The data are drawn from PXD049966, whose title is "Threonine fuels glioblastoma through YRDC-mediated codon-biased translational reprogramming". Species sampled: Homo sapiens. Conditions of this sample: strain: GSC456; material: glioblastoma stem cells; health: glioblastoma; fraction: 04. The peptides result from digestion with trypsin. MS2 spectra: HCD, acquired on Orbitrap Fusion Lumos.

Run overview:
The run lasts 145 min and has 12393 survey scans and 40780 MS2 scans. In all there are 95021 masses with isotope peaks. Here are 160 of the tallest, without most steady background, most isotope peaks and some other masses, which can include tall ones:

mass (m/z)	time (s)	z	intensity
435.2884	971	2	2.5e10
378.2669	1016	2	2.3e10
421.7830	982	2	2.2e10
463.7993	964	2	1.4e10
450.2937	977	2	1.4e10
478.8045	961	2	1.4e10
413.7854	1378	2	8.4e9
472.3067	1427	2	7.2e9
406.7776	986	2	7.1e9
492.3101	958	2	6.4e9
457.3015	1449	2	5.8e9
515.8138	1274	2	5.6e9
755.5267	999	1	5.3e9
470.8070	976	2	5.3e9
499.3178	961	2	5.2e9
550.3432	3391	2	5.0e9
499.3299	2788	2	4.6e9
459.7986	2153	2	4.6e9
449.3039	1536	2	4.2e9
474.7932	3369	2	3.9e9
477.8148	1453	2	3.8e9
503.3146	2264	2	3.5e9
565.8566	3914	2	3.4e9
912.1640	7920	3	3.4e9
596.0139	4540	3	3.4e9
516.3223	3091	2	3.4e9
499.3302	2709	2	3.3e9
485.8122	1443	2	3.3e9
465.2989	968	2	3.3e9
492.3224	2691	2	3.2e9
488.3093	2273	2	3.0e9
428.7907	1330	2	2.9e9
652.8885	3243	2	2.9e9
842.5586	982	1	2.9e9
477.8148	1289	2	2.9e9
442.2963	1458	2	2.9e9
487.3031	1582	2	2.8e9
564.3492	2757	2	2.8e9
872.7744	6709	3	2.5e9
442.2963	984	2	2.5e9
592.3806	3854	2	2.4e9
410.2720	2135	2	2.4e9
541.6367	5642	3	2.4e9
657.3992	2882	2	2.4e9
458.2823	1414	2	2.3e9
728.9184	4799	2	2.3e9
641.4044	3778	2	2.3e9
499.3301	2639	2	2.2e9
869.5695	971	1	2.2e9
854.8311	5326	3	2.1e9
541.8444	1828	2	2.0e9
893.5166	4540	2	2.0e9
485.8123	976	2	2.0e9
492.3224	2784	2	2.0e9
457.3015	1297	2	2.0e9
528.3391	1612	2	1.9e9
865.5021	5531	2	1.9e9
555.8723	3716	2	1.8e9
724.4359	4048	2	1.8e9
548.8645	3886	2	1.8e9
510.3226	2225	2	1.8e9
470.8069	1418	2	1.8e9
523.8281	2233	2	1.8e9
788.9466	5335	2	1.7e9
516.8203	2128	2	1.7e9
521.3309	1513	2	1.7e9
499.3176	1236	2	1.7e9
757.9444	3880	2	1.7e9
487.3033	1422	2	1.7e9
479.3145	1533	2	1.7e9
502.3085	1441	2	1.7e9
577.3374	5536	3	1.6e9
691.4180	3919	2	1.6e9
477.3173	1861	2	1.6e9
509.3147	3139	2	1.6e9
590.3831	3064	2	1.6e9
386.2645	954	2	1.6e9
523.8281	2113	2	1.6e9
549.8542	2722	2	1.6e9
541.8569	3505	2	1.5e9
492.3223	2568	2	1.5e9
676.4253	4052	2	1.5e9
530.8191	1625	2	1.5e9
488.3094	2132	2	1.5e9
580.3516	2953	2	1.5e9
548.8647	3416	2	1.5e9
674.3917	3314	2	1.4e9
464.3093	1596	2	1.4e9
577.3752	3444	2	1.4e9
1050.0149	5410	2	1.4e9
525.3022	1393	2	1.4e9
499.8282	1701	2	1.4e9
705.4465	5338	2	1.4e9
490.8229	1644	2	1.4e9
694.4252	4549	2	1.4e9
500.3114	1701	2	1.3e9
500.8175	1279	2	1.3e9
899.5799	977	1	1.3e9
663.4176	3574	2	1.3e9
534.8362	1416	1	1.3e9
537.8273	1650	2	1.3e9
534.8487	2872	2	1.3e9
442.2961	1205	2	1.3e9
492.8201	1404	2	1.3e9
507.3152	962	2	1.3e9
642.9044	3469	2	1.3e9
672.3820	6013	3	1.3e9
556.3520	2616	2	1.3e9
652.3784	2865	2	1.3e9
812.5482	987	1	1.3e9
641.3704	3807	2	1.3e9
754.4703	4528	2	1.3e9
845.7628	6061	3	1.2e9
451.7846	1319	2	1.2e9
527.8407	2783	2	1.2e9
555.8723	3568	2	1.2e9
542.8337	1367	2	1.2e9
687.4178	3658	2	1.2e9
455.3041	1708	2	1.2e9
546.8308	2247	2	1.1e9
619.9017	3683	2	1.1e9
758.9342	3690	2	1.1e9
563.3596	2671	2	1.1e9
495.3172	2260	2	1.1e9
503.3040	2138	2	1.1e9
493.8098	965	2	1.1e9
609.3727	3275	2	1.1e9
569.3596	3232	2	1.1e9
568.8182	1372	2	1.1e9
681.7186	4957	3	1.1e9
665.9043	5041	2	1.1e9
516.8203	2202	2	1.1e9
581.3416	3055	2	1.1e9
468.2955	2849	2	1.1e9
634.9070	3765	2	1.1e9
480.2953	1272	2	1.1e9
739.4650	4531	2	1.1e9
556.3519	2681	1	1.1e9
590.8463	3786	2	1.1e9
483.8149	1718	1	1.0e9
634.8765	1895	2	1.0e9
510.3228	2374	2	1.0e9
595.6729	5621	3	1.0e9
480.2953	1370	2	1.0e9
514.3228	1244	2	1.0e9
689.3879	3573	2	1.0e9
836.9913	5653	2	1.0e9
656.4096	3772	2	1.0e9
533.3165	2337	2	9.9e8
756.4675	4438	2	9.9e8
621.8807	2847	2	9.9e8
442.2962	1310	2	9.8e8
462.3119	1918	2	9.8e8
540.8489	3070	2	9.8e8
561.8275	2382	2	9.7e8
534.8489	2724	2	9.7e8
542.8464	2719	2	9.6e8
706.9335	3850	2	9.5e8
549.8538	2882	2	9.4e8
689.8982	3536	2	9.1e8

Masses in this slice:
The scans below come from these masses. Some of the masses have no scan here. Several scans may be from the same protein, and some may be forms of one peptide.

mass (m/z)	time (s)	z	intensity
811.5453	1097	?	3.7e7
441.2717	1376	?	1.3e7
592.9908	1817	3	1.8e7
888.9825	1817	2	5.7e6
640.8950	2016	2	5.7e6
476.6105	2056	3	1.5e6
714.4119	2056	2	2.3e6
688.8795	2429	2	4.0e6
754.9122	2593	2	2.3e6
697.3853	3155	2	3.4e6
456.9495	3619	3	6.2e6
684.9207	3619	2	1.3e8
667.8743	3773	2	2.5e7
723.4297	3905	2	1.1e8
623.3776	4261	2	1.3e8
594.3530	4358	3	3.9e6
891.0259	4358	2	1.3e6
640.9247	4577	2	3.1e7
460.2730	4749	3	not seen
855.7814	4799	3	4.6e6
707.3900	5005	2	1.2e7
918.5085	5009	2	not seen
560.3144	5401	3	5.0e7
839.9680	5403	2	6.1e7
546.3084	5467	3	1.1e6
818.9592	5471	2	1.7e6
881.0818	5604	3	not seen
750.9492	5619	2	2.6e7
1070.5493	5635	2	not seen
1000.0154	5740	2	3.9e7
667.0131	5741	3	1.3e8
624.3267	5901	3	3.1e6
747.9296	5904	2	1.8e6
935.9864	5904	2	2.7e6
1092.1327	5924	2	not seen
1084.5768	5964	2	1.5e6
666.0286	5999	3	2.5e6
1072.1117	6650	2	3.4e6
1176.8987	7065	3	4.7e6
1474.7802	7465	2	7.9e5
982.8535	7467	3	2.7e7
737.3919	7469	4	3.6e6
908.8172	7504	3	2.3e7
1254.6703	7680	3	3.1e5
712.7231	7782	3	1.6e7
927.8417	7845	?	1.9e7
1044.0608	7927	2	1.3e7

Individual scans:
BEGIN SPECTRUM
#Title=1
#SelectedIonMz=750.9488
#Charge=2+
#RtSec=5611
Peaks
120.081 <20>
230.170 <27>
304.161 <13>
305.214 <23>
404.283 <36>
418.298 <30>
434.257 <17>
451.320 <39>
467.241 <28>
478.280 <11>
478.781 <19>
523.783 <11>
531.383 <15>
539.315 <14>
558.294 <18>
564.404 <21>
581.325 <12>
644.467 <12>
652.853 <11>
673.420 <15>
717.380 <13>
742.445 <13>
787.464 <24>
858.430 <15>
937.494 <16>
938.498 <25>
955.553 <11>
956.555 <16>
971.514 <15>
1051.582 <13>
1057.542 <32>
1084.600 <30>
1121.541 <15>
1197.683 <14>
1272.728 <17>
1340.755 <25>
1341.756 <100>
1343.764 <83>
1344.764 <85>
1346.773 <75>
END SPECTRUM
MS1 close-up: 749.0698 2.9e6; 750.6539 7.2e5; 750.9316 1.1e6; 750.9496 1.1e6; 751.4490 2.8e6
Best candidate: [TMTpro]-EFLQDLK[TMTpro] (confidence 90%)
Peak labels: imm(F) (120.081), cleaved tag (305.214), b1 (434.257), y1 (451.320), y2 (564.404), b2 (581.325), b5 (937.494)

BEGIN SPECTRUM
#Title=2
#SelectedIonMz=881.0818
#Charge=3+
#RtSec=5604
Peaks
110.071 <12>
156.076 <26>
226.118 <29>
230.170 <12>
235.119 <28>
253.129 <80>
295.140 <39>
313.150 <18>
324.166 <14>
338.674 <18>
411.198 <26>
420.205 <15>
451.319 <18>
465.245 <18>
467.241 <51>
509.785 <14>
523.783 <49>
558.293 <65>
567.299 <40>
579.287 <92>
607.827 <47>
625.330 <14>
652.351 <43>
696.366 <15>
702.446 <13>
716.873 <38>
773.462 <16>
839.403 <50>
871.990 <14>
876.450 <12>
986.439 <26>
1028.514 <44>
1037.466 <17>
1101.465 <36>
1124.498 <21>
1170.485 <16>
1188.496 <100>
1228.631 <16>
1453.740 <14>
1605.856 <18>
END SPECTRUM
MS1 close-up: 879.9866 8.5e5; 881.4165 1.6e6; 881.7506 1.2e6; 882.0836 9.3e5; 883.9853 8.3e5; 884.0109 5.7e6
Best candidate: [TMTpro]-C[Carbamidomethyl]NPYM[Oxidation]DSPQSIGFQATISAPH (confidence 99%)
Peak labels: imm(H) (110.071), y1 (156.076), int. PQ (226.118), y2-H2O (235.119), y2 (253.129), int. SPQ-H2O (295.140), int. SPQ (313.150), y3 (324.166), y4 (411.198), b1 (465.245), b2 (579.287), y6 (625.330), y7 (696.366), b4 (839.403), b5 (986.439), y10 (1028.514), b6-CH4SO (1037.466), b6 (1101.465), b7-CH4SO (1124.498), b7-H2O (1170.485), b7 (1188.496), y12 (1228.631), y14 (1453.740)

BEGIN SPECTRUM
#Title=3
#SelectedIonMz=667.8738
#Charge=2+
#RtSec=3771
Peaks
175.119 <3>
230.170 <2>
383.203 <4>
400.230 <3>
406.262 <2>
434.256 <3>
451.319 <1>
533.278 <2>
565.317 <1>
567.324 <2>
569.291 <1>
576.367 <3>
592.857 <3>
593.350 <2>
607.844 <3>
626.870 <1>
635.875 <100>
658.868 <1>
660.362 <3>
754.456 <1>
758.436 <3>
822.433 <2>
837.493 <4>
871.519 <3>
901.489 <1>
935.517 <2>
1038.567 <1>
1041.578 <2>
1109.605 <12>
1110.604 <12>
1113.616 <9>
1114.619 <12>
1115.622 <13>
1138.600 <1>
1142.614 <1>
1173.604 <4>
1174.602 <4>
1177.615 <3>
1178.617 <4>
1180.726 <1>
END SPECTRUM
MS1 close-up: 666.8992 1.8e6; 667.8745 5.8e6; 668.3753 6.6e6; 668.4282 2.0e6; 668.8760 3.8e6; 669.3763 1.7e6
Best candidate: [TMTpro]-EM[Oxidation]IQLPGAR (confidence 80%)
Peak labels: y1 (175.119), y4-NH3 (383.203), y4 (400.230), a1 (406.262), b1 (434.256), prec-CH4SO^2 (635.875), prec-H2O^2 (658.868), y7 (754.456), b4-CH4SO (758.436), b4 (822.433), y8-CH4SO (837.493), b5-CH4SO (871.519), y8 (901.489), b5 (935.517), b8-H2O (1142.614)

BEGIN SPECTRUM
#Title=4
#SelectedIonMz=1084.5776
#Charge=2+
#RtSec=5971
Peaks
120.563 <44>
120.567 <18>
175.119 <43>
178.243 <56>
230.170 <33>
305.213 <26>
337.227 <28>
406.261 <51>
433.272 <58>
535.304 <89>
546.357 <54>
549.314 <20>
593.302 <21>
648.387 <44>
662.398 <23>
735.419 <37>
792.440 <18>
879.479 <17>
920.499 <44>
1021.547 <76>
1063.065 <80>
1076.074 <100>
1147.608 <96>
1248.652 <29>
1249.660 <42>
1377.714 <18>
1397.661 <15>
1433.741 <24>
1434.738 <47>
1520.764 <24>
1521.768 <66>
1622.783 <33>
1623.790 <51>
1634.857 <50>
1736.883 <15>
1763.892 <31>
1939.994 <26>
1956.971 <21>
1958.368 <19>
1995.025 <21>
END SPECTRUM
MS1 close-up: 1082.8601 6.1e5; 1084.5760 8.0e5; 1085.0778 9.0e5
Best candidate: [TMTpro]-TELSGQTPATSELNFLR (confidence 99%)
Peak labels: y1 (175.119), cleaved tag (305.213), b1 (406.261), b2 (535.304), y4 (549.314), b3 (648.387), y5 (662.398), b4 (735.419), b5 (792.440), b6 (920.499), b7 (1021.547), y10 (1147.608), y11 (1248.652), y11 iso1 (1249.660), b11 (1377.714), y13 (1433.741), y14 (1520.764)

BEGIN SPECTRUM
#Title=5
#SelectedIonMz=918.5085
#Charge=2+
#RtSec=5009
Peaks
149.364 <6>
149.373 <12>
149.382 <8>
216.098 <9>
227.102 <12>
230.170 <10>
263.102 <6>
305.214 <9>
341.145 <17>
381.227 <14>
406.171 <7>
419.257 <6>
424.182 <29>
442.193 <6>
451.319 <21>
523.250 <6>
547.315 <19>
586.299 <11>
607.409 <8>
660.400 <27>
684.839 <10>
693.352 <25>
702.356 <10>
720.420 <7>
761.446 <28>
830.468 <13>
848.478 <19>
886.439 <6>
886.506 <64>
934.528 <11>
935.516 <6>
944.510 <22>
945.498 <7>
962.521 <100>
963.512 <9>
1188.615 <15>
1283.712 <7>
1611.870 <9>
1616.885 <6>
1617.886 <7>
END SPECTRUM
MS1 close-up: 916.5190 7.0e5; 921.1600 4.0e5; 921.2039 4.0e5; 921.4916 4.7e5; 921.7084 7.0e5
Best candidate: [TMTpro]-M[Oxidation]TGFELTEGVK[TMTpro] (confidence 90%)
Peak labels: cleaved tag (305.214), y5^2 (419.257), y1 (451.319), y3 (607.409), b5 (886.439), prec-CH4SO^2 (886.506), b6-CH4SO (935.516), y9 (1283.712)

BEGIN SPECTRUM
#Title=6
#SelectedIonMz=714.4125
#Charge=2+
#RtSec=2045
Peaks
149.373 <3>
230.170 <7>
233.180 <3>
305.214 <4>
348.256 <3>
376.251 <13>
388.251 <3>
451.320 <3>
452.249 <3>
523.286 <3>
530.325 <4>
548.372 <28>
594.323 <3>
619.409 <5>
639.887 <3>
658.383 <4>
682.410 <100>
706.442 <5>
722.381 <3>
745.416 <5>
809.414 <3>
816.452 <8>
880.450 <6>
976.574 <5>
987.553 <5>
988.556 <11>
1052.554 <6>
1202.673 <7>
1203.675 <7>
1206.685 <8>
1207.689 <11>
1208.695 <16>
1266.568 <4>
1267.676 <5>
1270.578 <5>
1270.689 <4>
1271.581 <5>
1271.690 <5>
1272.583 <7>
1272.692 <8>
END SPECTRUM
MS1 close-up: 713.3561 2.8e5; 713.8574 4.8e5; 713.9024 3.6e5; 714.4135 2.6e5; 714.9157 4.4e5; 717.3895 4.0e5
Best candidate: [TMTpro]-M[Oxidation]AAQSAPK[TMTpro] (confidence 99%)
Peak labels: cleaved tag (305.214), y1 (451.320), b1 (452.249), b2 (523.286), b3-CH4SO (530.325), y2 (548.372), b3 (594.323), y3 (619.409), b4-CH4SO (658.383), prec-CH4SO^2 (682.410), y4 (706.442), b4 (722.381), b5-CH4SO (745.416), b5 (809.414), b6-CH4SO (816.452), b6 (880.450), y7 (976.574)

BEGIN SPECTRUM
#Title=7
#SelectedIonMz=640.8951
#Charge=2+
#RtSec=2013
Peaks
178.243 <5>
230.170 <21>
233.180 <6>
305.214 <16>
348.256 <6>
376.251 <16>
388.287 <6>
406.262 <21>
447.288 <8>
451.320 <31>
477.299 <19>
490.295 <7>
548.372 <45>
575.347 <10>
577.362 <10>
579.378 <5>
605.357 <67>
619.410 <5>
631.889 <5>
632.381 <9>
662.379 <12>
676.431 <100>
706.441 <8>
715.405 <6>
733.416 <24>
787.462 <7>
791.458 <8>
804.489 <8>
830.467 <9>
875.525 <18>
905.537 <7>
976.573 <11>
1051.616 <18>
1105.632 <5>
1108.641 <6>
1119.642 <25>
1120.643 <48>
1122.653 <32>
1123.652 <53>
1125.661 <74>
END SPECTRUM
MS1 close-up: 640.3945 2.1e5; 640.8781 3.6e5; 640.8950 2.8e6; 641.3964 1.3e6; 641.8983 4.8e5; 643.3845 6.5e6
Compared with scan 6, the neutral mass is about 147.03 Da lighter. The peaks in common include that scan's y1, y2, y3 and y4. Shifted by that mass: scan 6's b2 to 376.251 (b1 here), b3 to 447.288 (b2 here), b4 to 575.347 (b3 here), b5 to 662.379 (b4 here), b6 to 733.416 (b5 here).
Best candidate: [TMTpro]-AAQSAPK[TMTpro] (confidence 99%)
Peak labels: cleaved tag (305.214), a1 (348.256), b1 (376.251), b2 (447.288), y1 (451.320), y2 (548.372), b3 (575.347), y3 (619.410), prec-H2O^2 (631.889), prec-NH3^2 (632.381), b4 (662.379), y4 (706.441), b5-H2O (715.405), b5 (733.416), b6 (830.467), y6 (905.537)

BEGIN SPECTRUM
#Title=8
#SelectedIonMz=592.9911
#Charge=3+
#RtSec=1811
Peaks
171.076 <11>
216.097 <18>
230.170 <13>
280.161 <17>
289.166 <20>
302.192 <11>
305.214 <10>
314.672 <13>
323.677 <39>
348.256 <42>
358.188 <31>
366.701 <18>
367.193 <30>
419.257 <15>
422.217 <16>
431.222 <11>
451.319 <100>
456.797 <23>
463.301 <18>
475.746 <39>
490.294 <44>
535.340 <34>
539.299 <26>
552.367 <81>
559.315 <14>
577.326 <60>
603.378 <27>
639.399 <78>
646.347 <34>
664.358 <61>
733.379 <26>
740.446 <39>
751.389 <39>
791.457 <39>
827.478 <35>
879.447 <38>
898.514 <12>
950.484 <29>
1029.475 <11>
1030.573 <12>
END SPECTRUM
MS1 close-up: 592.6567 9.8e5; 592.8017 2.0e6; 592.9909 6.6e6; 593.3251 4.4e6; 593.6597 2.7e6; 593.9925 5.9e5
Best candidate: [TMTpro]-NASSSQASTSTK[TMTpro] (confidence 99%)
Peak labels: int. SQ (216.097), cleaved tag (305.214), b1 (419.257), y1 (451.319), b2 (490.294), y2-NH3 (535.340), y2 (552.367), b3-H2O (559.315), b3 (577.326), y3 (639.399), b4-H2O (646.347), b4 (664.358), b5-H2O (733.379), y4 (740.446), b5 (751.389), y5 (827.478), b6 (879.447), y6 (898.514), b7 (950.484)

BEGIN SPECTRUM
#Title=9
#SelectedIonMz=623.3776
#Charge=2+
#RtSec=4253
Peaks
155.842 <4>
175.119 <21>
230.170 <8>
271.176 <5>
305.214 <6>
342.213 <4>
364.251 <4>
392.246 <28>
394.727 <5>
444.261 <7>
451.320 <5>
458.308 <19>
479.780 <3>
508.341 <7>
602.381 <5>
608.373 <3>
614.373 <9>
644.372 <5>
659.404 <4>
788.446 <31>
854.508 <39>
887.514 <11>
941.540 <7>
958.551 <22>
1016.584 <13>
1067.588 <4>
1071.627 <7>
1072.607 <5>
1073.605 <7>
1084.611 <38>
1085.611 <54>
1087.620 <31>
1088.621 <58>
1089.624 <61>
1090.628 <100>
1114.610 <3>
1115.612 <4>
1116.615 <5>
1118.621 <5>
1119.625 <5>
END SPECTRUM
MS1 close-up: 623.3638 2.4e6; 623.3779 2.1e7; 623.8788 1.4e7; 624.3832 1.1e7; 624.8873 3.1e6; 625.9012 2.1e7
Best candidate: [TMTpro]-SPLGEVAIR (confidence 99%)
Peak labels: y1 (175.119), y2-NH3 (271.176), cleaved tag (305.214), y3-NH3 (342.213), a1 (364.251), b1 (392.246), y4 (458.308), b3 (602.381), prec-H2O^2 (614.373), y6 (644.372), b4 (659.404), b5 (788.446), y8 (854.508), b6 (887.514), b7 (958.551), b8 (1071.627)

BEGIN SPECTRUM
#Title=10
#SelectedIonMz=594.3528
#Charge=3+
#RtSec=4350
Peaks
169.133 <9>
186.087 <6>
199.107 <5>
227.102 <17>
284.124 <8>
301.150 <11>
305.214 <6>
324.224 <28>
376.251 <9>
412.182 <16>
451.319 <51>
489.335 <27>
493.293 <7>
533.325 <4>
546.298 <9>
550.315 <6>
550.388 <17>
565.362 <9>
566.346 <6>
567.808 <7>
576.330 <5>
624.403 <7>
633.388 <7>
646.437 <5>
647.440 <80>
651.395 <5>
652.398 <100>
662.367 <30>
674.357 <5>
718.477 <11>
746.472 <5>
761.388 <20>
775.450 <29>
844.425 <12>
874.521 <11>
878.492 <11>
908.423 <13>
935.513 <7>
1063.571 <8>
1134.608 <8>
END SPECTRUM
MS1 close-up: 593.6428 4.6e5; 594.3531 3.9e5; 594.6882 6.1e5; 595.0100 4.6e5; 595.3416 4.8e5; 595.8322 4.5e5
Best candidate: [TMTpro]-ALYPEGQAPVK[TMTpro] (confidence 99%)
Peak labels: int. GQ (186.087), int. PE-CO (199.107), int. PE (227.102), int. PEG (284.124), cleaved tag (305.214), y3^2 (324.224), b1 (376.251), int. PEGQ (412.182), y1 (451.319), b2 (489.335), y2 (550.388), a3 (624.403), y3 (647.440), b3 (652.398), y4 (718.477), b5 (878.492), b6 (935.513), b7 (1063.571), b8 (1134.608)

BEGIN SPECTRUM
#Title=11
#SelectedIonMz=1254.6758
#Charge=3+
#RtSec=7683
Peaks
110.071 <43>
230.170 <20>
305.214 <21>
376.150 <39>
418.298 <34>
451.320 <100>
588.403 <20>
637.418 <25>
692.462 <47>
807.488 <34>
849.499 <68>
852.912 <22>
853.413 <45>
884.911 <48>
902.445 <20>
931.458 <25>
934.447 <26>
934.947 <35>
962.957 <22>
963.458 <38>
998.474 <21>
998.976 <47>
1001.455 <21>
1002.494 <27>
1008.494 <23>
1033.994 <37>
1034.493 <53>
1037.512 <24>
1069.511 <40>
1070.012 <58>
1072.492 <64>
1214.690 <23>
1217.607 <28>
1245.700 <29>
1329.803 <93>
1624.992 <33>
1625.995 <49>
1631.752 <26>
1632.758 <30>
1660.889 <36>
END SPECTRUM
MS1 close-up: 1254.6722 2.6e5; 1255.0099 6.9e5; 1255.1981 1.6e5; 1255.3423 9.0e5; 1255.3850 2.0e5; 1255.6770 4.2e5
Best candidate: [TMTpro]-M[Oxidation]GYAEEAPYDAIHVGAAAPVVPQALIDQLK[TMTpro] (confidence 90%)
Peak labels: imm(H) (110.071), cleaved tag (305.214), int. PYD (376.150), y1 (451.320), y3 (692.462), y4 (807.488), b13^2 (884.911), b14^2 (934.447), b14^2 iso1 (934.947), b15^2 (962.957), b15^2 iso1 (963.458), b16^2 (998.474), b16^2 iso1 (998.976), b6 (1001.455), b7-CH4SO (1008.494), b17^2 (1033.994), b17^2 iso1 (1034.493), b18^2 (1069.511), b18^2 iso1 (1070.012), b7 (1072.492), y9 (1329.803), y12 (1624.992), y12 iso1 (1625.995), b12 (1631.752), b12 iso1 (1632.758)

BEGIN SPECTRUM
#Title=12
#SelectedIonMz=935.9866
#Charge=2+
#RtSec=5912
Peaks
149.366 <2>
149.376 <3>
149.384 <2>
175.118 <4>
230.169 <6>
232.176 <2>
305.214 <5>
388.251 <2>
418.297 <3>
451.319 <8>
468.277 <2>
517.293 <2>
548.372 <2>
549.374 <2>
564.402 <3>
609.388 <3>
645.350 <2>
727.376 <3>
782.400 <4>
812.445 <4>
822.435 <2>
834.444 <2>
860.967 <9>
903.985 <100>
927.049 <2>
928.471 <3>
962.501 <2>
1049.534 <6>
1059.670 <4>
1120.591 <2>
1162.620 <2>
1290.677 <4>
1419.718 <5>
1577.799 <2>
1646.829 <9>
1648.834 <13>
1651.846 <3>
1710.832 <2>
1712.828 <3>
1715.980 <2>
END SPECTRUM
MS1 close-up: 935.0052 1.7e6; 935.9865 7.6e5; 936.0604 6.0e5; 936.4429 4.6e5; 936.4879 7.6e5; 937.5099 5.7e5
Best candidate: [TMTpro]-M[Oxidation]EQISQFLQAAER (confidence 90%)
Peak labels: y1 (175.118), cleaved tag (305.214), b2-CH4SO (517.293), b3-CH4SO (645.350), b4 (822.435), y7 (834.444), prec-CH4SO^2 (903.985), y8 (962.501), y9 (1049.534), b7-CH4SO (1120.591), y10 (1162.620), y11 (1290.677), y12 (1419.718)

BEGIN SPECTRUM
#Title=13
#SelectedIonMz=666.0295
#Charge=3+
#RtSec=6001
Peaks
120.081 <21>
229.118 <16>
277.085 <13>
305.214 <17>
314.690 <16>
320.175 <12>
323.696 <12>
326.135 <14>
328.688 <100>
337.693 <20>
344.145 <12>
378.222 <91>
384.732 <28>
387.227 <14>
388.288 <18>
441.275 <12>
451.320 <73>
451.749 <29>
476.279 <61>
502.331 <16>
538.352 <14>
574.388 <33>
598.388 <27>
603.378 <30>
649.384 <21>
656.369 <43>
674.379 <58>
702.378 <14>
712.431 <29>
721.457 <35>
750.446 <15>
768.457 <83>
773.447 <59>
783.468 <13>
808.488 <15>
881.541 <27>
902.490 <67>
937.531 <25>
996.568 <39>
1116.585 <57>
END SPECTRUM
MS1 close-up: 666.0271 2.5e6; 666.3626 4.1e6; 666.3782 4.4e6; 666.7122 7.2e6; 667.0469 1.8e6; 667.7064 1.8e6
Best candidate: [TMTpro]-LGVFSEM[Oxidation]EANFK[TMTpro] (confidence 99%)
Peak labels: imm(F) (120.081), cleaved tag (305.214), y1 (451.320), b3 (574.388), y2 (598.388), y3 (712.431), b4 (721.457), y4 (783.468), b5 (808.488), b6 (937.531)

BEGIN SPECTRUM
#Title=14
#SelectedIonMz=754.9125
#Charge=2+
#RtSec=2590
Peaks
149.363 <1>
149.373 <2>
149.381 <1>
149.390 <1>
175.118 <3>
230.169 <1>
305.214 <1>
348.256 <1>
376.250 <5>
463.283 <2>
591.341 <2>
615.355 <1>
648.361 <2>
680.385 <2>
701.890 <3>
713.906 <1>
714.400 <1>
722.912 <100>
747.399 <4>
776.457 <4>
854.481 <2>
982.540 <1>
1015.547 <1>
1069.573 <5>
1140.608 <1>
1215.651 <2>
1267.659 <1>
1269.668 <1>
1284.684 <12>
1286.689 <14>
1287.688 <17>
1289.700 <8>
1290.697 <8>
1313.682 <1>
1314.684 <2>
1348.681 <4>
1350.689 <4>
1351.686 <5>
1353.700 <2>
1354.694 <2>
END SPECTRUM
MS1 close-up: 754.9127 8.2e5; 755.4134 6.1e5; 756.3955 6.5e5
Best candidate: [TMTpro]-ASQGM[Oxidation]VGQLAAR (confidence 85%)
Peak labels: y1 (175.118), cleaved tag (305.214), a1 (348.256), b1 (376.250), b2 (463.283), b3 (591.341), y6 (615.355), b4 (648.361), prec-CH4SO^2 (722.912), y9-CH4SO (854.481), y10-CH4SO (982.540), b8-CH4SO (1015.547), y11-CH4SO (1069.573)

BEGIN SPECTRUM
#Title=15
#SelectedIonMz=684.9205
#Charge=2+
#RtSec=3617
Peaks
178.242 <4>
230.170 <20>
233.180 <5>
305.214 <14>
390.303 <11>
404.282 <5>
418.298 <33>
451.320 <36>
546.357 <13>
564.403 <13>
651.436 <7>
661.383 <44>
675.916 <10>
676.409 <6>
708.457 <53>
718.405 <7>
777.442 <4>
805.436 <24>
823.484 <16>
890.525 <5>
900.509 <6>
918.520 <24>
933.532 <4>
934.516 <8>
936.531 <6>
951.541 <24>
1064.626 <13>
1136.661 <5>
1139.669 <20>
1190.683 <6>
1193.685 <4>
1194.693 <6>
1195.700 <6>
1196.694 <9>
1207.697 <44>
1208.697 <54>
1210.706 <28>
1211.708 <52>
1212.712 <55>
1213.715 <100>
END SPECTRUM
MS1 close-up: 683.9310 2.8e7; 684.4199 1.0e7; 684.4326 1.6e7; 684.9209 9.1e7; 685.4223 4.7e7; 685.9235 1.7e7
Best candidate: [TMTpro]-LQDGSIK[TMTpro] (confidence 99%)
Peak labels: cleaved tag (305.214), a1 (390.303), b1 (418.298), y1 (451.320), b2 (546.357), y2 (564.403), y3 (651.436), b3 (661.383), prec-H2O^2 (675.916), prec-NH3^2 (676.409), y4 (708.457), b4 (718.405), a5 (777.442), b5 (805.436), y5 (823.484), a6 (890.525), b6-H2O (900.509), b6 (918.520), y6-H2O (933.532), y6-NH3 (934.516), y6 (951.541)

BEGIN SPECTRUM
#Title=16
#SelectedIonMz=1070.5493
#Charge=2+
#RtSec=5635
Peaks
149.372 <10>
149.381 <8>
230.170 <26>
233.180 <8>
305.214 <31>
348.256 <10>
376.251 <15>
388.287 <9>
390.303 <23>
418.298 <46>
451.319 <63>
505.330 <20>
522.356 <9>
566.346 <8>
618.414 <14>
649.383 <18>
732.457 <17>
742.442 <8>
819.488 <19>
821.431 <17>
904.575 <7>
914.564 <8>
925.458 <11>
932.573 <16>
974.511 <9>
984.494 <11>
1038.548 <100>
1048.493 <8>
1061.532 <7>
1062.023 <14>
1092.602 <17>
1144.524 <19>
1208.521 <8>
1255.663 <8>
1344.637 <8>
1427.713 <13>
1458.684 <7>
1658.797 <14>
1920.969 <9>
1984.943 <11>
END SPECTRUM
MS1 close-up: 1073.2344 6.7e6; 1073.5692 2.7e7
Best candidate: [TMTpro]-ISLNSLC[Carbamidomethyl]YGDM[Oxidation]DK[TMTpro] (confidence 99%)
Peak labels: cleaved tag (305.214), a1 (390.303), b1 (418.298), y1 (451.319), b2 (505.330), y2 (566.346), b3 (618.414), y3-CH4SO (649.383), b4 (732.457), b5 (819.488), y5-CH4SO (821.431), a6 (904.575), b6-H2O (914.564), b6 (932.573), y6-CH4SO (984.494), prec-CH4SO^2 (1038.548), y6 (1048.493), b7 (1092.602), y7-CH4SO (1144.524), y7 (1208.521), b8 (1255.663), y9-CH4SO (1344.637), b10 (1427.713), y10-CH4SO (1458.684), y12-CH4SO (1658.797)

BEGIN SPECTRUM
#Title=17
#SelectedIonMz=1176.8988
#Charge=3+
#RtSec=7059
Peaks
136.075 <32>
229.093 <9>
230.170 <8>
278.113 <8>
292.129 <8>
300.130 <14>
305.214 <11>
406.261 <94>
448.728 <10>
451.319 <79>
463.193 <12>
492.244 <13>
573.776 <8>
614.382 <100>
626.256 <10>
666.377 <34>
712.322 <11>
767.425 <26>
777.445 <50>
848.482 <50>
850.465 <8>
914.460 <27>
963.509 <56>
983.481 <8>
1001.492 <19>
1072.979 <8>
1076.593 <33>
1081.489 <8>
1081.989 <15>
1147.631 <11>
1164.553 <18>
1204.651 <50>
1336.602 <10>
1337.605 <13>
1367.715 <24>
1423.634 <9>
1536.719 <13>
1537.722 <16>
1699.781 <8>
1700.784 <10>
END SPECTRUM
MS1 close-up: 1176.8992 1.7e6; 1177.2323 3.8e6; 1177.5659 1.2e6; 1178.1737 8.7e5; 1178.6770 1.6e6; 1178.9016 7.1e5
Best candidate: [TMTpro]-TPYTM[Oxidation]SYGDSLYYNNAYGALDAYYK[TMTpro] (confidence 99%)
Peak labels: imm(Y) (136.075), int. NN (229.093), int. YN (278.113), int. AYG (292.129), int. NNA (300.130), cleaved tag (305.214), b1 (406.261), y1 (451.319), int. YNNA (463.193), y2 (614.382), b3 (666.377), b4 (767.425), y3 (777.445), y4 (848.482), b5-CH4SO (850.465), b5 (914.460), y5 (963.509), b6-H2O (983.481), b6 (1001.492), y6 (1076.593), y7 (1147.631), b7 (1164.553), y8 (1204.651), b9 (1336.602), b9 iso1 (1337.605), y9 (1367.715), b10 (1423.634), b11 (1536.719), b11 iso1 (1537.722), b12 (1699.781), b12 iso1 (1700.784)

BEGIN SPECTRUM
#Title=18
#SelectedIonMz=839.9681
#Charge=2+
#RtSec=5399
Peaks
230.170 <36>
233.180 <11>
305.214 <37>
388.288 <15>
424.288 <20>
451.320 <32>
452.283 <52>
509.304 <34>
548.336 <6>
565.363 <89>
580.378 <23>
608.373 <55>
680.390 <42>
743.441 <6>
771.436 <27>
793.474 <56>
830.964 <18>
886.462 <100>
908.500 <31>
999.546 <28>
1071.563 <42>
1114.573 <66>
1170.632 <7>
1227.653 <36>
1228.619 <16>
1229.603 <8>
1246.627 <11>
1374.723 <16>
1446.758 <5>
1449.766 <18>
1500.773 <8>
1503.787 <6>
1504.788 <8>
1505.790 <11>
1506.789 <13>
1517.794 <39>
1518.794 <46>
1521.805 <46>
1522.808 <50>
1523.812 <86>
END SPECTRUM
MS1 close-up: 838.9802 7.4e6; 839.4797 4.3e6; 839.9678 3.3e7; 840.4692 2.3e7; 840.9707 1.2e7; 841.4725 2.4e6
Best candidate: [TMTpro]-FGVYDIDNK[TMTpro] (confidence 99%)
Peak labels: cleaved tag (305.214), a1 (424.288), y1 (451.320), b1 (452.283), b2 (509.304), y2-NH3 (548.336), y2 (565.363), a3 (580.378), b3 (608.373), y3 (680.390), a4 (743.441), b4 (771.436), y4 (793.474), prec-H2O^2 (830.964), b5 (886.462), y5 (908.500), b6 (999.546), y6 (1071.563), b7 (1114.573), y7 (1170.632), y8 (1227.653), b8 (1228.619)

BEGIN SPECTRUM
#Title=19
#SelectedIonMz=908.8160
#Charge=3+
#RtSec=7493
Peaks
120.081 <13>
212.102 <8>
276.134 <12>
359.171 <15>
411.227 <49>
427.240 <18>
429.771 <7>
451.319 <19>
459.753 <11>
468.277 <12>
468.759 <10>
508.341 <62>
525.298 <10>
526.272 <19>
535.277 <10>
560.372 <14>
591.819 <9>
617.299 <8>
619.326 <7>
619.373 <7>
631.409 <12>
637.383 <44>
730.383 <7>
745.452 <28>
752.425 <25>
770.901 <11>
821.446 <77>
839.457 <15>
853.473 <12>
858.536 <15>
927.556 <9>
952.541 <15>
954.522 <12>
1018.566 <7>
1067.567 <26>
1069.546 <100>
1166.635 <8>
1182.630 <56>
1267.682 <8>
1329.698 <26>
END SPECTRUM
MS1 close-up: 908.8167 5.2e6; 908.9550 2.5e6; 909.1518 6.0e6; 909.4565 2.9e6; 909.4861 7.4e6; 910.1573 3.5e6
Best candidate: [TMTpro]-YGINTTDIFQTVDLW[Oxidation]EGK[TMTpro] (confidence 90%)
Peak labels: imm(F) (120.081), int. FQ (276.134), y4-H2O^2 (411.227), y1 (451.319), b1 (468.277), y2 (508.341), b2 (525.298), y3-H2O (619.373), y3 (637.383), b4 (752.425), y4-H2O (821.446), y4 (839.457), b5 (853.473), y5 (952.541), b6 (954.522), y6 (1067.567), b7 (1069.546), y7 (1166.635), b8 (1182.630), y8 (1267.682), b9 (1329.698)

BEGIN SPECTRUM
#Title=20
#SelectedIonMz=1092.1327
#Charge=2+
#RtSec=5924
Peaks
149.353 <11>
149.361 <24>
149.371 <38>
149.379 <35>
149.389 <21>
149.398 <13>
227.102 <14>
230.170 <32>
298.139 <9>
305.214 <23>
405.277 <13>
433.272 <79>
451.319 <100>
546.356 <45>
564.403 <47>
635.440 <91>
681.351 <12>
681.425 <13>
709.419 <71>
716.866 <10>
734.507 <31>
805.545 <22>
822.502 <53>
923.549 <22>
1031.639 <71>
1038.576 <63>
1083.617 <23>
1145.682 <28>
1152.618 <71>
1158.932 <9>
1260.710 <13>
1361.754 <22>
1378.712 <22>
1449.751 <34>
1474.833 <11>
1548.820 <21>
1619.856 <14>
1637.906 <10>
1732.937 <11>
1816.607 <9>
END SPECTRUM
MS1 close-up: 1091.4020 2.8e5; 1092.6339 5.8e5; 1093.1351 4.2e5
Best candidate: [TMTpro]-QIYLTDNPEAVAIK[TMTpro] (confidence 99%)
Peak labels: int. PE (227.102), int. PEA (298.139), cleaved tag (305.214), a1 (405.277), b1 (433.272), y1 (451.319), b2 (546.356), y2 (564.403), y3 (635.440), a3 (681.425), b3 (709.419), y4 (734.507), y5 (805.545), b4 (822.502), b5 (923.549), y7 (1031.639), b6 (1038.576), prec-NH3^2 (1083.617), y8 (1145.682), b7 (1152.618), y9 (1260.710), y10 (1361.754), b9 (1378.712), b10 (1449.751), y11 (1474.833), b11 (1548.820), b12 (1619.856), y12 (1637.906), b13 (1732.937)

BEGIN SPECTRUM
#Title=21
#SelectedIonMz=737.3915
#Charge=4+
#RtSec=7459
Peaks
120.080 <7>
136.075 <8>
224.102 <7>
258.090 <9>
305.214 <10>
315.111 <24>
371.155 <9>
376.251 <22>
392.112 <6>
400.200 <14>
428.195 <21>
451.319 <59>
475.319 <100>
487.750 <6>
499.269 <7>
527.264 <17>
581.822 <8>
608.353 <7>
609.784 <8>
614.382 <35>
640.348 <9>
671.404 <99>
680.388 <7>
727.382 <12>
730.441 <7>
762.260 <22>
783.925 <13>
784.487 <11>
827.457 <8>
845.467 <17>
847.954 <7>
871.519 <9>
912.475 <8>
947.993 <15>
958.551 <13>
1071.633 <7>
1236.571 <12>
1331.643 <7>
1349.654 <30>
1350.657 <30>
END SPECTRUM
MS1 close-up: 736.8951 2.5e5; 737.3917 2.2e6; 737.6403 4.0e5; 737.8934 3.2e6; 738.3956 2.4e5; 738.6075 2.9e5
Best candidate: [TMTpro]-AVPTGDM[Oxidation]EDLPC[Carbamidomethyl]GLVLSSIGYK[TMTpro] (confidence 99%)
Peak labels: imm(Y) (136.075), int. PC[Carbamidomethyl] (258.090), cleaved tag (305.214), int. PC[Carbamidomethyl]G (315.111), int. PTGD (371.155), b1 (376.251), int. DM[Oxidation]E (392.112), int. LPC[Carbamidomethyl]G (428.195), y1 (451.319), b2 (475.319), int. PC[Carbamidomethyl]GLV (527.264), y2 (614.382), int. PC[Carbamidomethyl]GLVL (640.348), y3 (671.404), b5 (730.441), y4 (784.487), b6-H2O (827.457), b6 (845.467), y5 (871.519), y6 (958.551), y7 (1071.633), b9 (1236.571), b10-H2O (1331.643), b10 (1349.654), b10 iso1 (1350.657)

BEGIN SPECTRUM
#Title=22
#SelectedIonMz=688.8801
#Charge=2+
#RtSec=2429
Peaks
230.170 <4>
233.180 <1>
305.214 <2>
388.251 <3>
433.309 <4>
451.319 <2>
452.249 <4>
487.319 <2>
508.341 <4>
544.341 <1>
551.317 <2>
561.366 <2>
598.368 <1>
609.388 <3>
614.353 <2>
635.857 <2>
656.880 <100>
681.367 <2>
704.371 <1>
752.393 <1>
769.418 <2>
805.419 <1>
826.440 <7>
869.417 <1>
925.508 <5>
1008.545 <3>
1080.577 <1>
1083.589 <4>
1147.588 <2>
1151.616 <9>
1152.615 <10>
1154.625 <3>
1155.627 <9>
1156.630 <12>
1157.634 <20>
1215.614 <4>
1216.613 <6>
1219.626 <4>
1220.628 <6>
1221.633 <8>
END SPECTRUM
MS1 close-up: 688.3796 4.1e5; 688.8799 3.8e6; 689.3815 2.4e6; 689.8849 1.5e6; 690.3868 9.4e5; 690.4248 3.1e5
Best candidate: [TMTpro]-M[Oxidation]VGC[Carbamidomethyl]TGK[TMTpro] (confidence 90%)
Peak labels: cleaved tag (305.214), y1-H2O (433.309), y1 (451.319), b1 (452.249), b2-CH4SO (487.319), y2 (508.341), b3-CH4SO (544.341), b2 (551.317), y3 (609.388), prec-CH4SO^2 (656.880), b4-CH4SO (704.371), y4-NH3 (752.393), y4 (769.418), b5-CH4SO (805.419), y5 (826.440), b5 (869.417), y6 (925.508)

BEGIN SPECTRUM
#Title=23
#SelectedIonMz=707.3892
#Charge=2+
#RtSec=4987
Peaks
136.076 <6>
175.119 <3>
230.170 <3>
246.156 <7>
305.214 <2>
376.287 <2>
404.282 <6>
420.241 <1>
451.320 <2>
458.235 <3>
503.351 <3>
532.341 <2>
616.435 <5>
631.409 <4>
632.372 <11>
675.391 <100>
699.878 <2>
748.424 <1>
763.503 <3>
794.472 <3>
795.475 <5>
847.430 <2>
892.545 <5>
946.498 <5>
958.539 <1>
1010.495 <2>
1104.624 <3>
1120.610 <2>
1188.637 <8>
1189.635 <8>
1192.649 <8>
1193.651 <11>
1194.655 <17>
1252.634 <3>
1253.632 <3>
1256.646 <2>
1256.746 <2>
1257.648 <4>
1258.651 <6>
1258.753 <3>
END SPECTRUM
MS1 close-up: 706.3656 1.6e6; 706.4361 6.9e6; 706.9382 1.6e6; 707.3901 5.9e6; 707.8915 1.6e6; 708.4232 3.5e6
Best candidate: [TMTpro]-VVLFEM[Oxidation]EAR (confidence 90%)
Peak labels: y1 (175.119), y2 (246.156), cleaved tag (305.214), a1 (376.287), b1 (404.282), y4-CH4SO (458.235), b2 (503.351), b3 (616.435), prec-CH4SO^2 (675.391), b4 (763.503), y7-CH4SO (847.430), b5 (892.545), y8-CH4SO (946.498), y8 (1010.495), b7-CH4SO (1104.624)

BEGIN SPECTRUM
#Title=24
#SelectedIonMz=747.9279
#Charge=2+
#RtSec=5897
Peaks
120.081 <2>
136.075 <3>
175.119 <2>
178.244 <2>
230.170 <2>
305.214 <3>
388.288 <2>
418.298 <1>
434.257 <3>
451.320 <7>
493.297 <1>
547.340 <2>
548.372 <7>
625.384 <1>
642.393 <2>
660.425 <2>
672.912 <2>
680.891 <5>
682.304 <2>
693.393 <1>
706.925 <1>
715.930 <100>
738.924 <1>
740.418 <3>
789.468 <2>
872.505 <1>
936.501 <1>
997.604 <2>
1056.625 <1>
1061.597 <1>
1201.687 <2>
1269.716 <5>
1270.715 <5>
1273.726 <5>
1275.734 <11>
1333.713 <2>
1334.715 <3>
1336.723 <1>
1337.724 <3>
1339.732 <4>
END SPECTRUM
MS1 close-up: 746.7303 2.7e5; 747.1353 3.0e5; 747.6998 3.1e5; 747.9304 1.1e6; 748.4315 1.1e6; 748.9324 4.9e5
Best candidate: [TMTpro]-ELIEM[Oxidation]LAISR (confidence 90%)
Peak labels: y1 (175.119), cleaved tag (305.214), b1 (434.257), b2 (547.340), y6-CH4SO (642.393), b3 (660.425), prec-CH4SO^2 (715.930), prec-H2O^2 (738.924), b4 (789.468), b5-CH4SO (872.505), b5 (936.501), y9-CH4SO (997.604), b7-CH4SO (1056.625), y9 (1061.597)

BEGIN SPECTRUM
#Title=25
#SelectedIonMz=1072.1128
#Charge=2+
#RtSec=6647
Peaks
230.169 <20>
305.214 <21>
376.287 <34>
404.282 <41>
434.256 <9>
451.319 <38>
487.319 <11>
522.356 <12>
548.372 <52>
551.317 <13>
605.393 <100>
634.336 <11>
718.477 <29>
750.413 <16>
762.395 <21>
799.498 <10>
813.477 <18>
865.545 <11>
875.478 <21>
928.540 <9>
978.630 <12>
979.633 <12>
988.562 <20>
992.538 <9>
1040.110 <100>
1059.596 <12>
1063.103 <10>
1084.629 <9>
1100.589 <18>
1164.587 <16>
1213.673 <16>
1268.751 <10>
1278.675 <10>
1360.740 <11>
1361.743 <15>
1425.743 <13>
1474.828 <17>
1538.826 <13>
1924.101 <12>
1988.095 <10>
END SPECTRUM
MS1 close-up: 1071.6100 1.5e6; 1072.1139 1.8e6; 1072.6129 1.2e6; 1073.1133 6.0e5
Best candidate: [TMTpro]-EAEQILATAVYQAK[TMTpro] (confidence 99%)
Peak labels: cleaved tag (305.214), b1 (434.256), y1 (451.319), y2 (522.356), b3 (634.336), b4 (762.395), y4 (813.477), b5 (875.478), b6 (988.562), b7 (1059.596), prec-H2O^2 (1063.103), y7 (1084.629), b9-H2O (1213.673), y9 (1268.751)

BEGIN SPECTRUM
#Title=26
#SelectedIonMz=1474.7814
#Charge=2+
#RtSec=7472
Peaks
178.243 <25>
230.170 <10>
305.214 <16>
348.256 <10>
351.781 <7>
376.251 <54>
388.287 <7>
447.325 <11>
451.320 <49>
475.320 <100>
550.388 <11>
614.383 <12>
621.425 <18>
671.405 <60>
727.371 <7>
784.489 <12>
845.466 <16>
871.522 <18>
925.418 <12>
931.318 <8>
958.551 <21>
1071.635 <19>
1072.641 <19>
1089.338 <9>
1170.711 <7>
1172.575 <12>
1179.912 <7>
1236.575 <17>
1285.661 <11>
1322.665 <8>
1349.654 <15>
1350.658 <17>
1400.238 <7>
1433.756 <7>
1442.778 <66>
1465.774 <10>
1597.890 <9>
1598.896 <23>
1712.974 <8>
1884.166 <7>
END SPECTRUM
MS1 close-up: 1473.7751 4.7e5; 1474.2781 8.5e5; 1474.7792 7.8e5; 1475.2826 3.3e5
Best candidate: [TMTpro]-AVPTGDM[Oxidation]EDLPC[Carbamidomethyl]GLVLSSIGYK[TMTpro] isolated at M+2 (confidence 99%)
Peak labels: cleaved tag (305.214), a1 (348.256), b1 (376.251), a2 (447.325), y1 (451.320), b2 (475.320), y2 (614.383), y3 (671.405), y4 (784.489), b6 (845.466), y5 (871.522), y6 (958.551), y7 (1071.635), y7 iso1 (1072.641), y8 (1170.711), b9-CH4SO (1172.575), b9 (1236.575), b10-CH4SO (1285.661), b10 (1349.654), b10 iso1 (1350.658), y12 (1597.890), y12 iso1 (1598.896)

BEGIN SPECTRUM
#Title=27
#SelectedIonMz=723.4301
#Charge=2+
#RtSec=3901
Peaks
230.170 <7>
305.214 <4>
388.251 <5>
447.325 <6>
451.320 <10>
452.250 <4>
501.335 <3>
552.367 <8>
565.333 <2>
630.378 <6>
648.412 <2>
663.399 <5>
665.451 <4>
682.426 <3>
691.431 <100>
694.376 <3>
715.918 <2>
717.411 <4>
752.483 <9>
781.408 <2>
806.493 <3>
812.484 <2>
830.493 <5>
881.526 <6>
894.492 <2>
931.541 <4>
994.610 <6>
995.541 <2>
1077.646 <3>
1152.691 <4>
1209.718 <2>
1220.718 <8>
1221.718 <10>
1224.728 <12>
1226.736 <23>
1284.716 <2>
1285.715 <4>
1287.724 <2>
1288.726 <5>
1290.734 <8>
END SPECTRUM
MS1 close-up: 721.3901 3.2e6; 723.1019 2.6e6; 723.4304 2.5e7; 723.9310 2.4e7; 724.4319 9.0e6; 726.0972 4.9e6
Best candidate: [TMTpro]-M[Oxidation]IESLTK[TMTpro] (confidence 99%)
Peak labels: cleaved tag (305.214), y1 (451.320), b1 (452.250), b2-CH4SO (501.335), y2 (552.367), b2 (565.333), b3-CH4SO (630.378), y3 (665.451), prec-CH4SO^2 (691.431), b3 (694.376), b4-CH4SO (717.411), y4 (752.483), b4 (781.408), b5-CH4SO (830.493), y5 (881.526), b5 (894.492), b6-CH4SO (931.541), y6 (994.610), b6 (995.541)

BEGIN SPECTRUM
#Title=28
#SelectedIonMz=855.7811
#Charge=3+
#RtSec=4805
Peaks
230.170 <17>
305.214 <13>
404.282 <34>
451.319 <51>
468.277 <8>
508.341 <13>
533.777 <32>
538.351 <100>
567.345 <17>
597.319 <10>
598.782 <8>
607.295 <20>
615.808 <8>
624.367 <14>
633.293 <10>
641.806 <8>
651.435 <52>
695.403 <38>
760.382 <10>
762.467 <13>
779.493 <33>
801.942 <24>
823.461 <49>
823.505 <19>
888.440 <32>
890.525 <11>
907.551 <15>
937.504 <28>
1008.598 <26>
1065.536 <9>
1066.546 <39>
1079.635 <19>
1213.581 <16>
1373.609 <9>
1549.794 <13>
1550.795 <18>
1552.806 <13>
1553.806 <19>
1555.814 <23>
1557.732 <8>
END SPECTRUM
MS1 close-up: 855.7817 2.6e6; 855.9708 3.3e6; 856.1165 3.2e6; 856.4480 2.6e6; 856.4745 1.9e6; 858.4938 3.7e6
Best candidate: [TMTpro]-VYGAQNEM[Oxidation]C[Carbamidomethyl]LATQQLSK[TMTpro] (confidence 99%)
Peak labels: cleaved tag (305.214), b1 (404.282), y1 (451.319), y2 (538.351), b2 (567.345), b3 (624.367), y3 (651.435), b4 (695.403), y4-NH3 (762.467), y4 (779.493), b5 (823.461), y5-NH3 (890.525), y5 (907.551), b6 (937.504), y6 (1008.598), b7 (1066.546), y7 (1079.635), b8 (1213.581), b9 (1373.609), b11 (1557.732)

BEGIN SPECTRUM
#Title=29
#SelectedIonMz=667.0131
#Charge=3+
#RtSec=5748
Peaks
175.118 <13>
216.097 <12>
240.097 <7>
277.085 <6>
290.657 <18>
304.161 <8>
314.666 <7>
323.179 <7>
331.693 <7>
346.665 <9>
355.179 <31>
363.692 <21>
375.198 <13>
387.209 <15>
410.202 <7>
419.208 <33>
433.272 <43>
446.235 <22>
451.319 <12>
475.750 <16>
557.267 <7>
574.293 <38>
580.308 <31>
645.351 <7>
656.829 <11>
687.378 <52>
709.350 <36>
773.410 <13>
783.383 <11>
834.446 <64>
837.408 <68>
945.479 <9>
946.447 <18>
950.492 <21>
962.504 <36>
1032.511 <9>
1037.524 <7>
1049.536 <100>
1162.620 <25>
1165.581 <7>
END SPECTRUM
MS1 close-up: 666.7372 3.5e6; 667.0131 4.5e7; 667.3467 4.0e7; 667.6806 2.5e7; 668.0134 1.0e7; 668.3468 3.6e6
Compared with scan 12, the neutral mass is about 128.06 Da heavier. The peaks in common include that scan's y1, y7, y8, y9 and y10. Moved by the same mass: that scan's b4 to 950.492 (b5 here).
Best candidate: [TMTpro]-QM[Oxidation]EQISQFLQAAER (confidence 99%)
Peak labels: y1 (175.118), int. SQ (216.097), int. M[Oxidation]E (277.085), y2 (304.161), y3 (375.198), b1 (433.272), y4 (446.235), y5-NH3 (557.267), y5 (574.293), b2 (580.308), b3-CH4SO (645.351), y6 (687.378), b3 (709.350), b4-CH4SO (773.410), y7 (834.446), b4 (837.408), y8-NH3 (945.479), b5 (950.492), y8 (962.504), y9-NH3 (1032.511), b6 (1037.524), y9 (1049.536), y10 (1162.620), b7 (1165.581)

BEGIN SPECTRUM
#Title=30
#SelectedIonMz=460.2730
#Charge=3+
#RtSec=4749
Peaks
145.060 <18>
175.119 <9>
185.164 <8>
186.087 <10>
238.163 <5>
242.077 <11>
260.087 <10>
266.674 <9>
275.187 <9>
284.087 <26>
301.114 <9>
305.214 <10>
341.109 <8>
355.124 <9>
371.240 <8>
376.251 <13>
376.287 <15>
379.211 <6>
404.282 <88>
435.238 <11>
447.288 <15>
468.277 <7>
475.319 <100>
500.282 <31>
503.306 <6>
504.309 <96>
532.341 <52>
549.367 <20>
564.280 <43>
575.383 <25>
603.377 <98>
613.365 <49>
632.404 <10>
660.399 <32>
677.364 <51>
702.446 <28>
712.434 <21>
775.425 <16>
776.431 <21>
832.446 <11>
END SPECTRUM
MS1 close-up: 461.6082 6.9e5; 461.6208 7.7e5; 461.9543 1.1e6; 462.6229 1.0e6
Best candidate: [TMTpro]-AAGVVLEM[Oxidation]IR (confidence 99%)
Peak labels: y1 (175.119), cleaved tag (305.214), y3-CH4SO (371.240), b1 (376.251), y3 (435.238), b2 (447.288), y4-CH4SO (500.282), b3 (504.309), y4 (564.280), a4 (575.383), b4 (603.377), y5-CH4SO (613.365), y5 (677.364), b5 (702.446), y6-CH4SO (712.434), y6 (776.431)

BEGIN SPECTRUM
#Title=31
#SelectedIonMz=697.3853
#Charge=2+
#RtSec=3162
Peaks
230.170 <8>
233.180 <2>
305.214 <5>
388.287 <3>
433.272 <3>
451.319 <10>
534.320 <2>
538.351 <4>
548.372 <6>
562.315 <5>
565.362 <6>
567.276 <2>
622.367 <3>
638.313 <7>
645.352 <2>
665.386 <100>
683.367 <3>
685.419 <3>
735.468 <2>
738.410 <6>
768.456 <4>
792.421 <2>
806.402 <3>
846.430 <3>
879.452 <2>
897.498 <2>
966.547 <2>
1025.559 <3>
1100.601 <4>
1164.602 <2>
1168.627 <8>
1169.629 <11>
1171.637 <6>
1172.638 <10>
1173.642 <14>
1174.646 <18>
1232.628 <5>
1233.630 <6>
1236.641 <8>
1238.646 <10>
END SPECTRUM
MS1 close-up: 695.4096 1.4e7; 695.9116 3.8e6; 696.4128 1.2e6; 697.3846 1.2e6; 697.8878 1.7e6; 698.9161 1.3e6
Best candidate: [TMTpro]-GAEM[Oxidation]FSK[TMTpro] (confidence 90%)
Peak labels: cleaved tag (305.214), b2 (433.272), y1 (451.319), a3 (534.320), y2 (538.351), b3 (562.315), b4-CH4SO (645.352), prec-CH4SO^2 (665.386), y3 (685.419), y4-CH4SO (768.456), b5-CH4SO (792.421), b6-CH4SO (879.452), y5-CH4SO (897.498)

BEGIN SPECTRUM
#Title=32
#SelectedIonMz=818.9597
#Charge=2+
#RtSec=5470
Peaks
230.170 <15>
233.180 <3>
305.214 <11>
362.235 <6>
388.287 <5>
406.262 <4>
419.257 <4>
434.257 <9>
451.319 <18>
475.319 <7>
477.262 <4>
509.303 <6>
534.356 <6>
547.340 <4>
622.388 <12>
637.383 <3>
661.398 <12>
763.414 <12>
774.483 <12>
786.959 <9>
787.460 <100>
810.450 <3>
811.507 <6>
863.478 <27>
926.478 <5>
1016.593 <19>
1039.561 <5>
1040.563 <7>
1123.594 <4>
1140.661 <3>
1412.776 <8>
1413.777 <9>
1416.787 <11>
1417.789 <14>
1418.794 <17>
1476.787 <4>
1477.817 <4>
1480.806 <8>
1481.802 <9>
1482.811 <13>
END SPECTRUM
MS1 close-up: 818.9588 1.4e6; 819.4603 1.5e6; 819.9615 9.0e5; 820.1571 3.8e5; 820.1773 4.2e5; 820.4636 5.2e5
Best candidate: [TMTpro]-ELTDYLM[Oxidation]K[TMTpro] (confidence 90%)
Peak labels: cleaved tag (305.214), a1 (406.262), b1 (434.257), y1 (451.319), y2-CH4SO (534.356), b2 (547.340), b4 (763.414), prec-CH4SO^2 (786.959), prec-NH3^2 (810.450), b5 (926.478), b6 (1039.561)

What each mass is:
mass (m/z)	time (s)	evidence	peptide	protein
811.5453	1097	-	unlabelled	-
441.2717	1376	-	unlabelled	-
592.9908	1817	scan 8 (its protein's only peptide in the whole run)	[TMTpro]-NASSSQASTSTK[TMTpro]	MAGEB2 (rests on one peptide)
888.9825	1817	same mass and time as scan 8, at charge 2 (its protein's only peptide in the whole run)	[TMTpro]-NASSSQASTSTK[TMTpro]	MAGEB2 (rests on one peptide)
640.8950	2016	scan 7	[TMTpro]-AAQSAPK[TMTpro]	CHTOP
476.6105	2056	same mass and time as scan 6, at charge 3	[TMTpro]-M[Oxidation]AAQSAPK[TMTpro]	CHTOP
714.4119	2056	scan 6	[TMTpro]-M[Oxidation]AAQSAPK[TMTpro]	CHTOP
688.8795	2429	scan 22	[TMTpro]-M[Oxidation]VGC[Carbamidomethyl]TGK[TMTpro]	PCMT1
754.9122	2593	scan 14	[TMTpro]-ASQGM[Oxidation]VGQLAAR	RUVBL2
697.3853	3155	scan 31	[TMTpro]-GAEM[Oxidation]FSK[TMTpro]	APPL2
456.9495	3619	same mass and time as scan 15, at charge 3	[TMTpro]-LQDGSIK[TMTpro]	PCMT1
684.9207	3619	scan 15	[TMTpro]-LQDGSIK[TMTpro]	PCMT1
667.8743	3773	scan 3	[TMTpro]-EM[Oxidation]IQLPGAR (uncertain)	FDXR, if the peptide is right
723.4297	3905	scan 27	[TMTpro]-M[Oxidation]IESLTK[TMTpro]	RUVBL2
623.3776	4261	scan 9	[TMTpro]-SPLGEVAIR	CPNE3
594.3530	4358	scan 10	[TMTpro]-ALYPEGQAPVK[TMTpro]	TAGLN2
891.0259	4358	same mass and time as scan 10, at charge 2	[TMTpro]-ALYPEGQAPVK[TMTpro]	TAGLN2
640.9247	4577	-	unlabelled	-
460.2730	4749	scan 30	[TMTpro]-AAGVVLEM[Oxidation]IR	RUVBL2
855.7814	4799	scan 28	[TMTpro]-VYGAQNEM[Oxidation]C[Carbamidomethyl]LATQQLSK[TMTpro]	APPL2
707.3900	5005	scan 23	[TMTpro]-VVLFEM[Oxidation]EAR	CPNE3
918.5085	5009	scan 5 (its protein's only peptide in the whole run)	[TMTpro]-M[Oxidation]TGFELTEGVK[TMTpro]	DSG1, a contaminant (rests on one peptide)
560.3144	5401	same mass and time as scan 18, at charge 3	[TMTpro]-FGVYDIDNK[TMTpro]	CPNE3
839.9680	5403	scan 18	[TMTpro]-FGVYDIDNK[TMTpro]	CPNE3
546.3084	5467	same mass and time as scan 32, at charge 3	[TMTpro]-ELTDYLM[Oxidation]K[TMTpro]	POTEJ (or a close relative)
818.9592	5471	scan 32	[TMTpro]-ELTDYLM[Oxidation]K[TMTpro]	POTEJ (or a close relative)
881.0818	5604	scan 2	[TMTpro]-C[Carbamidomethyl]NPYM[Oxidation]DSPQSIGFQATISAPH	PCMT1
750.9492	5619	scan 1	[TMTpro]-EFLQDLK[TMTpro]	FIBP
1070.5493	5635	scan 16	[TMTpro]-ISLNSLC[Carbamidomethyl]YGDM[Oxidation]DK[TMTpro]	CPNE3
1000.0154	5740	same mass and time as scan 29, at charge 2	[TMTpro]-QM[Oxidation]EQISQFLQAAER	TAGLN2
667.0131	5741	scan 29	[TMTpro]-QM[Oxidation]EQISQFLQAAER	TAGLN2
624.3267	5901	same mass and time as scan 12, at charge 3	[TMTpro]-M[Oxidation]EQISQFLQAAER	TAGLN2
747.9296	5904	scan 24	[TMTpro]-ELIEM[Oxidation]LAISR	MED4
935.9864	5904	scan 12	[TMTpro]-M[Oxidation]EQISQFLQAAER	TAGLN2
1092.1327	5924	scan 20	[TMTpro]-QIYLTDNPEAVAIK[TMTpro]	APPL2
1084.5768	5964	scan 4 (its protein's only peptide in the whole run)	[TMTpro]-TELSGQTPATSELNFLR	FRMD5 (rests on one peptide)
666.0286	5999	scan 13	[TMTpro]-LGVFSEM[Oxidation]EANFK[TMTpro]	FIBP
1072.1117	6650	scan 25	[TMTpro]-EAEQILATAVYQAK[TMTpro]	MED4
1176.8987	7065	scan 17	[TMTpro]-TPYTM[Oxidation]SYGDSLYYNNAYGALDAYYK[TMTpro]	RBM4
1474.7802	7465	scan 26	[TMTpro]-AVPTGDM[Oxidation]EDLPC[Carbamidomethyl]GLVLSSIGYK[TMTpro] isolated at M+2	FDXR
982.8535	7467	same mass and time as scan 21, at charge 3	[TMTpro]-AVPTGDM[Oxidation]EDLPC[Carbamidomethyl]GLVLSSIGYK[TMTpro]	FDXR
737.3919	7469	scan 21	[TMTpro]-AVPTGDM[Oxidation]EDLPC[Carbamidomethyl]GLVLSSIGYK[TMTpro]	FDXR
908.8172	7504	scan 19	[TMTpro]-YGINTTDIFQTVDLW[Oxidation]EGK[TMTpro]	TAGLN2
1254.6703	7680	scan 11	[TMTpro]-M[Oxidation]GYAEEAPYDAIHVGAAAPVVPQALIDQLK[TMTpro]	PCMT1
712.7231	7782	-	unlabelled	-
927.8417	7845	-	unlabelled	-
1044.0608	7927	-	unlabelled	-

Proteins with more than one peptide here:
- Scans 1 and 13: 2 peptides of Acidic fibroblast growth factor intracellular-binding protein (FIBP, O43427). These scans cover residues 236-242 and 269-280 of its 364 residues.
- Scans 2, 11, 15 and 22: 4 peptides of Protein-L-isoaspartate(D-aspartate) O-methyltransferase (PCMT1, P22061). These scans cover residues 43-63, 99-105, 145-174 and 198-204 of its 227 residues.
- Scans 6 and 7: 2 peptides of Chromatin target of PRMT1 protein (CHTOP, Q9Y3Y2). These scans cover residues 1-8 of its 248 residues.
- Scans 9, 16, 18 and 23: 4 peptides of Copine-3 (CPNE3, O75131). These scans cover residues 77-85, 140-148, 196-208 and 476-484 of its 537 residues.
- Scans 10, 12, 19 and 29: 4 peptides of Transgelin-2 (TAGLN2, P37802). These scans cover residues 68-78 and 89-120 of its 199 residues.
- Scans 14, 27 and 30: 3 peptides of RuvB-like 2 (RUVBL2, Q9Y230). These scans cover residues 42-53, 55-64 and 178-184 of its 463 residues.
- Scans 20, 28 and 31: 3 peptides of DCC-interacting protein 13-beta (APPL2, Q8NEU8). These scans cover residues 47-63, 214-220 and 376-389 of its 664 residues.
- Scans 24 and 25: 2 peptides of Mediator of RNA polymerase II transcription subunit 4 (MED4, Q9NPJ6). These scans cover residues 43-52 and 116-129 of its 270 residues.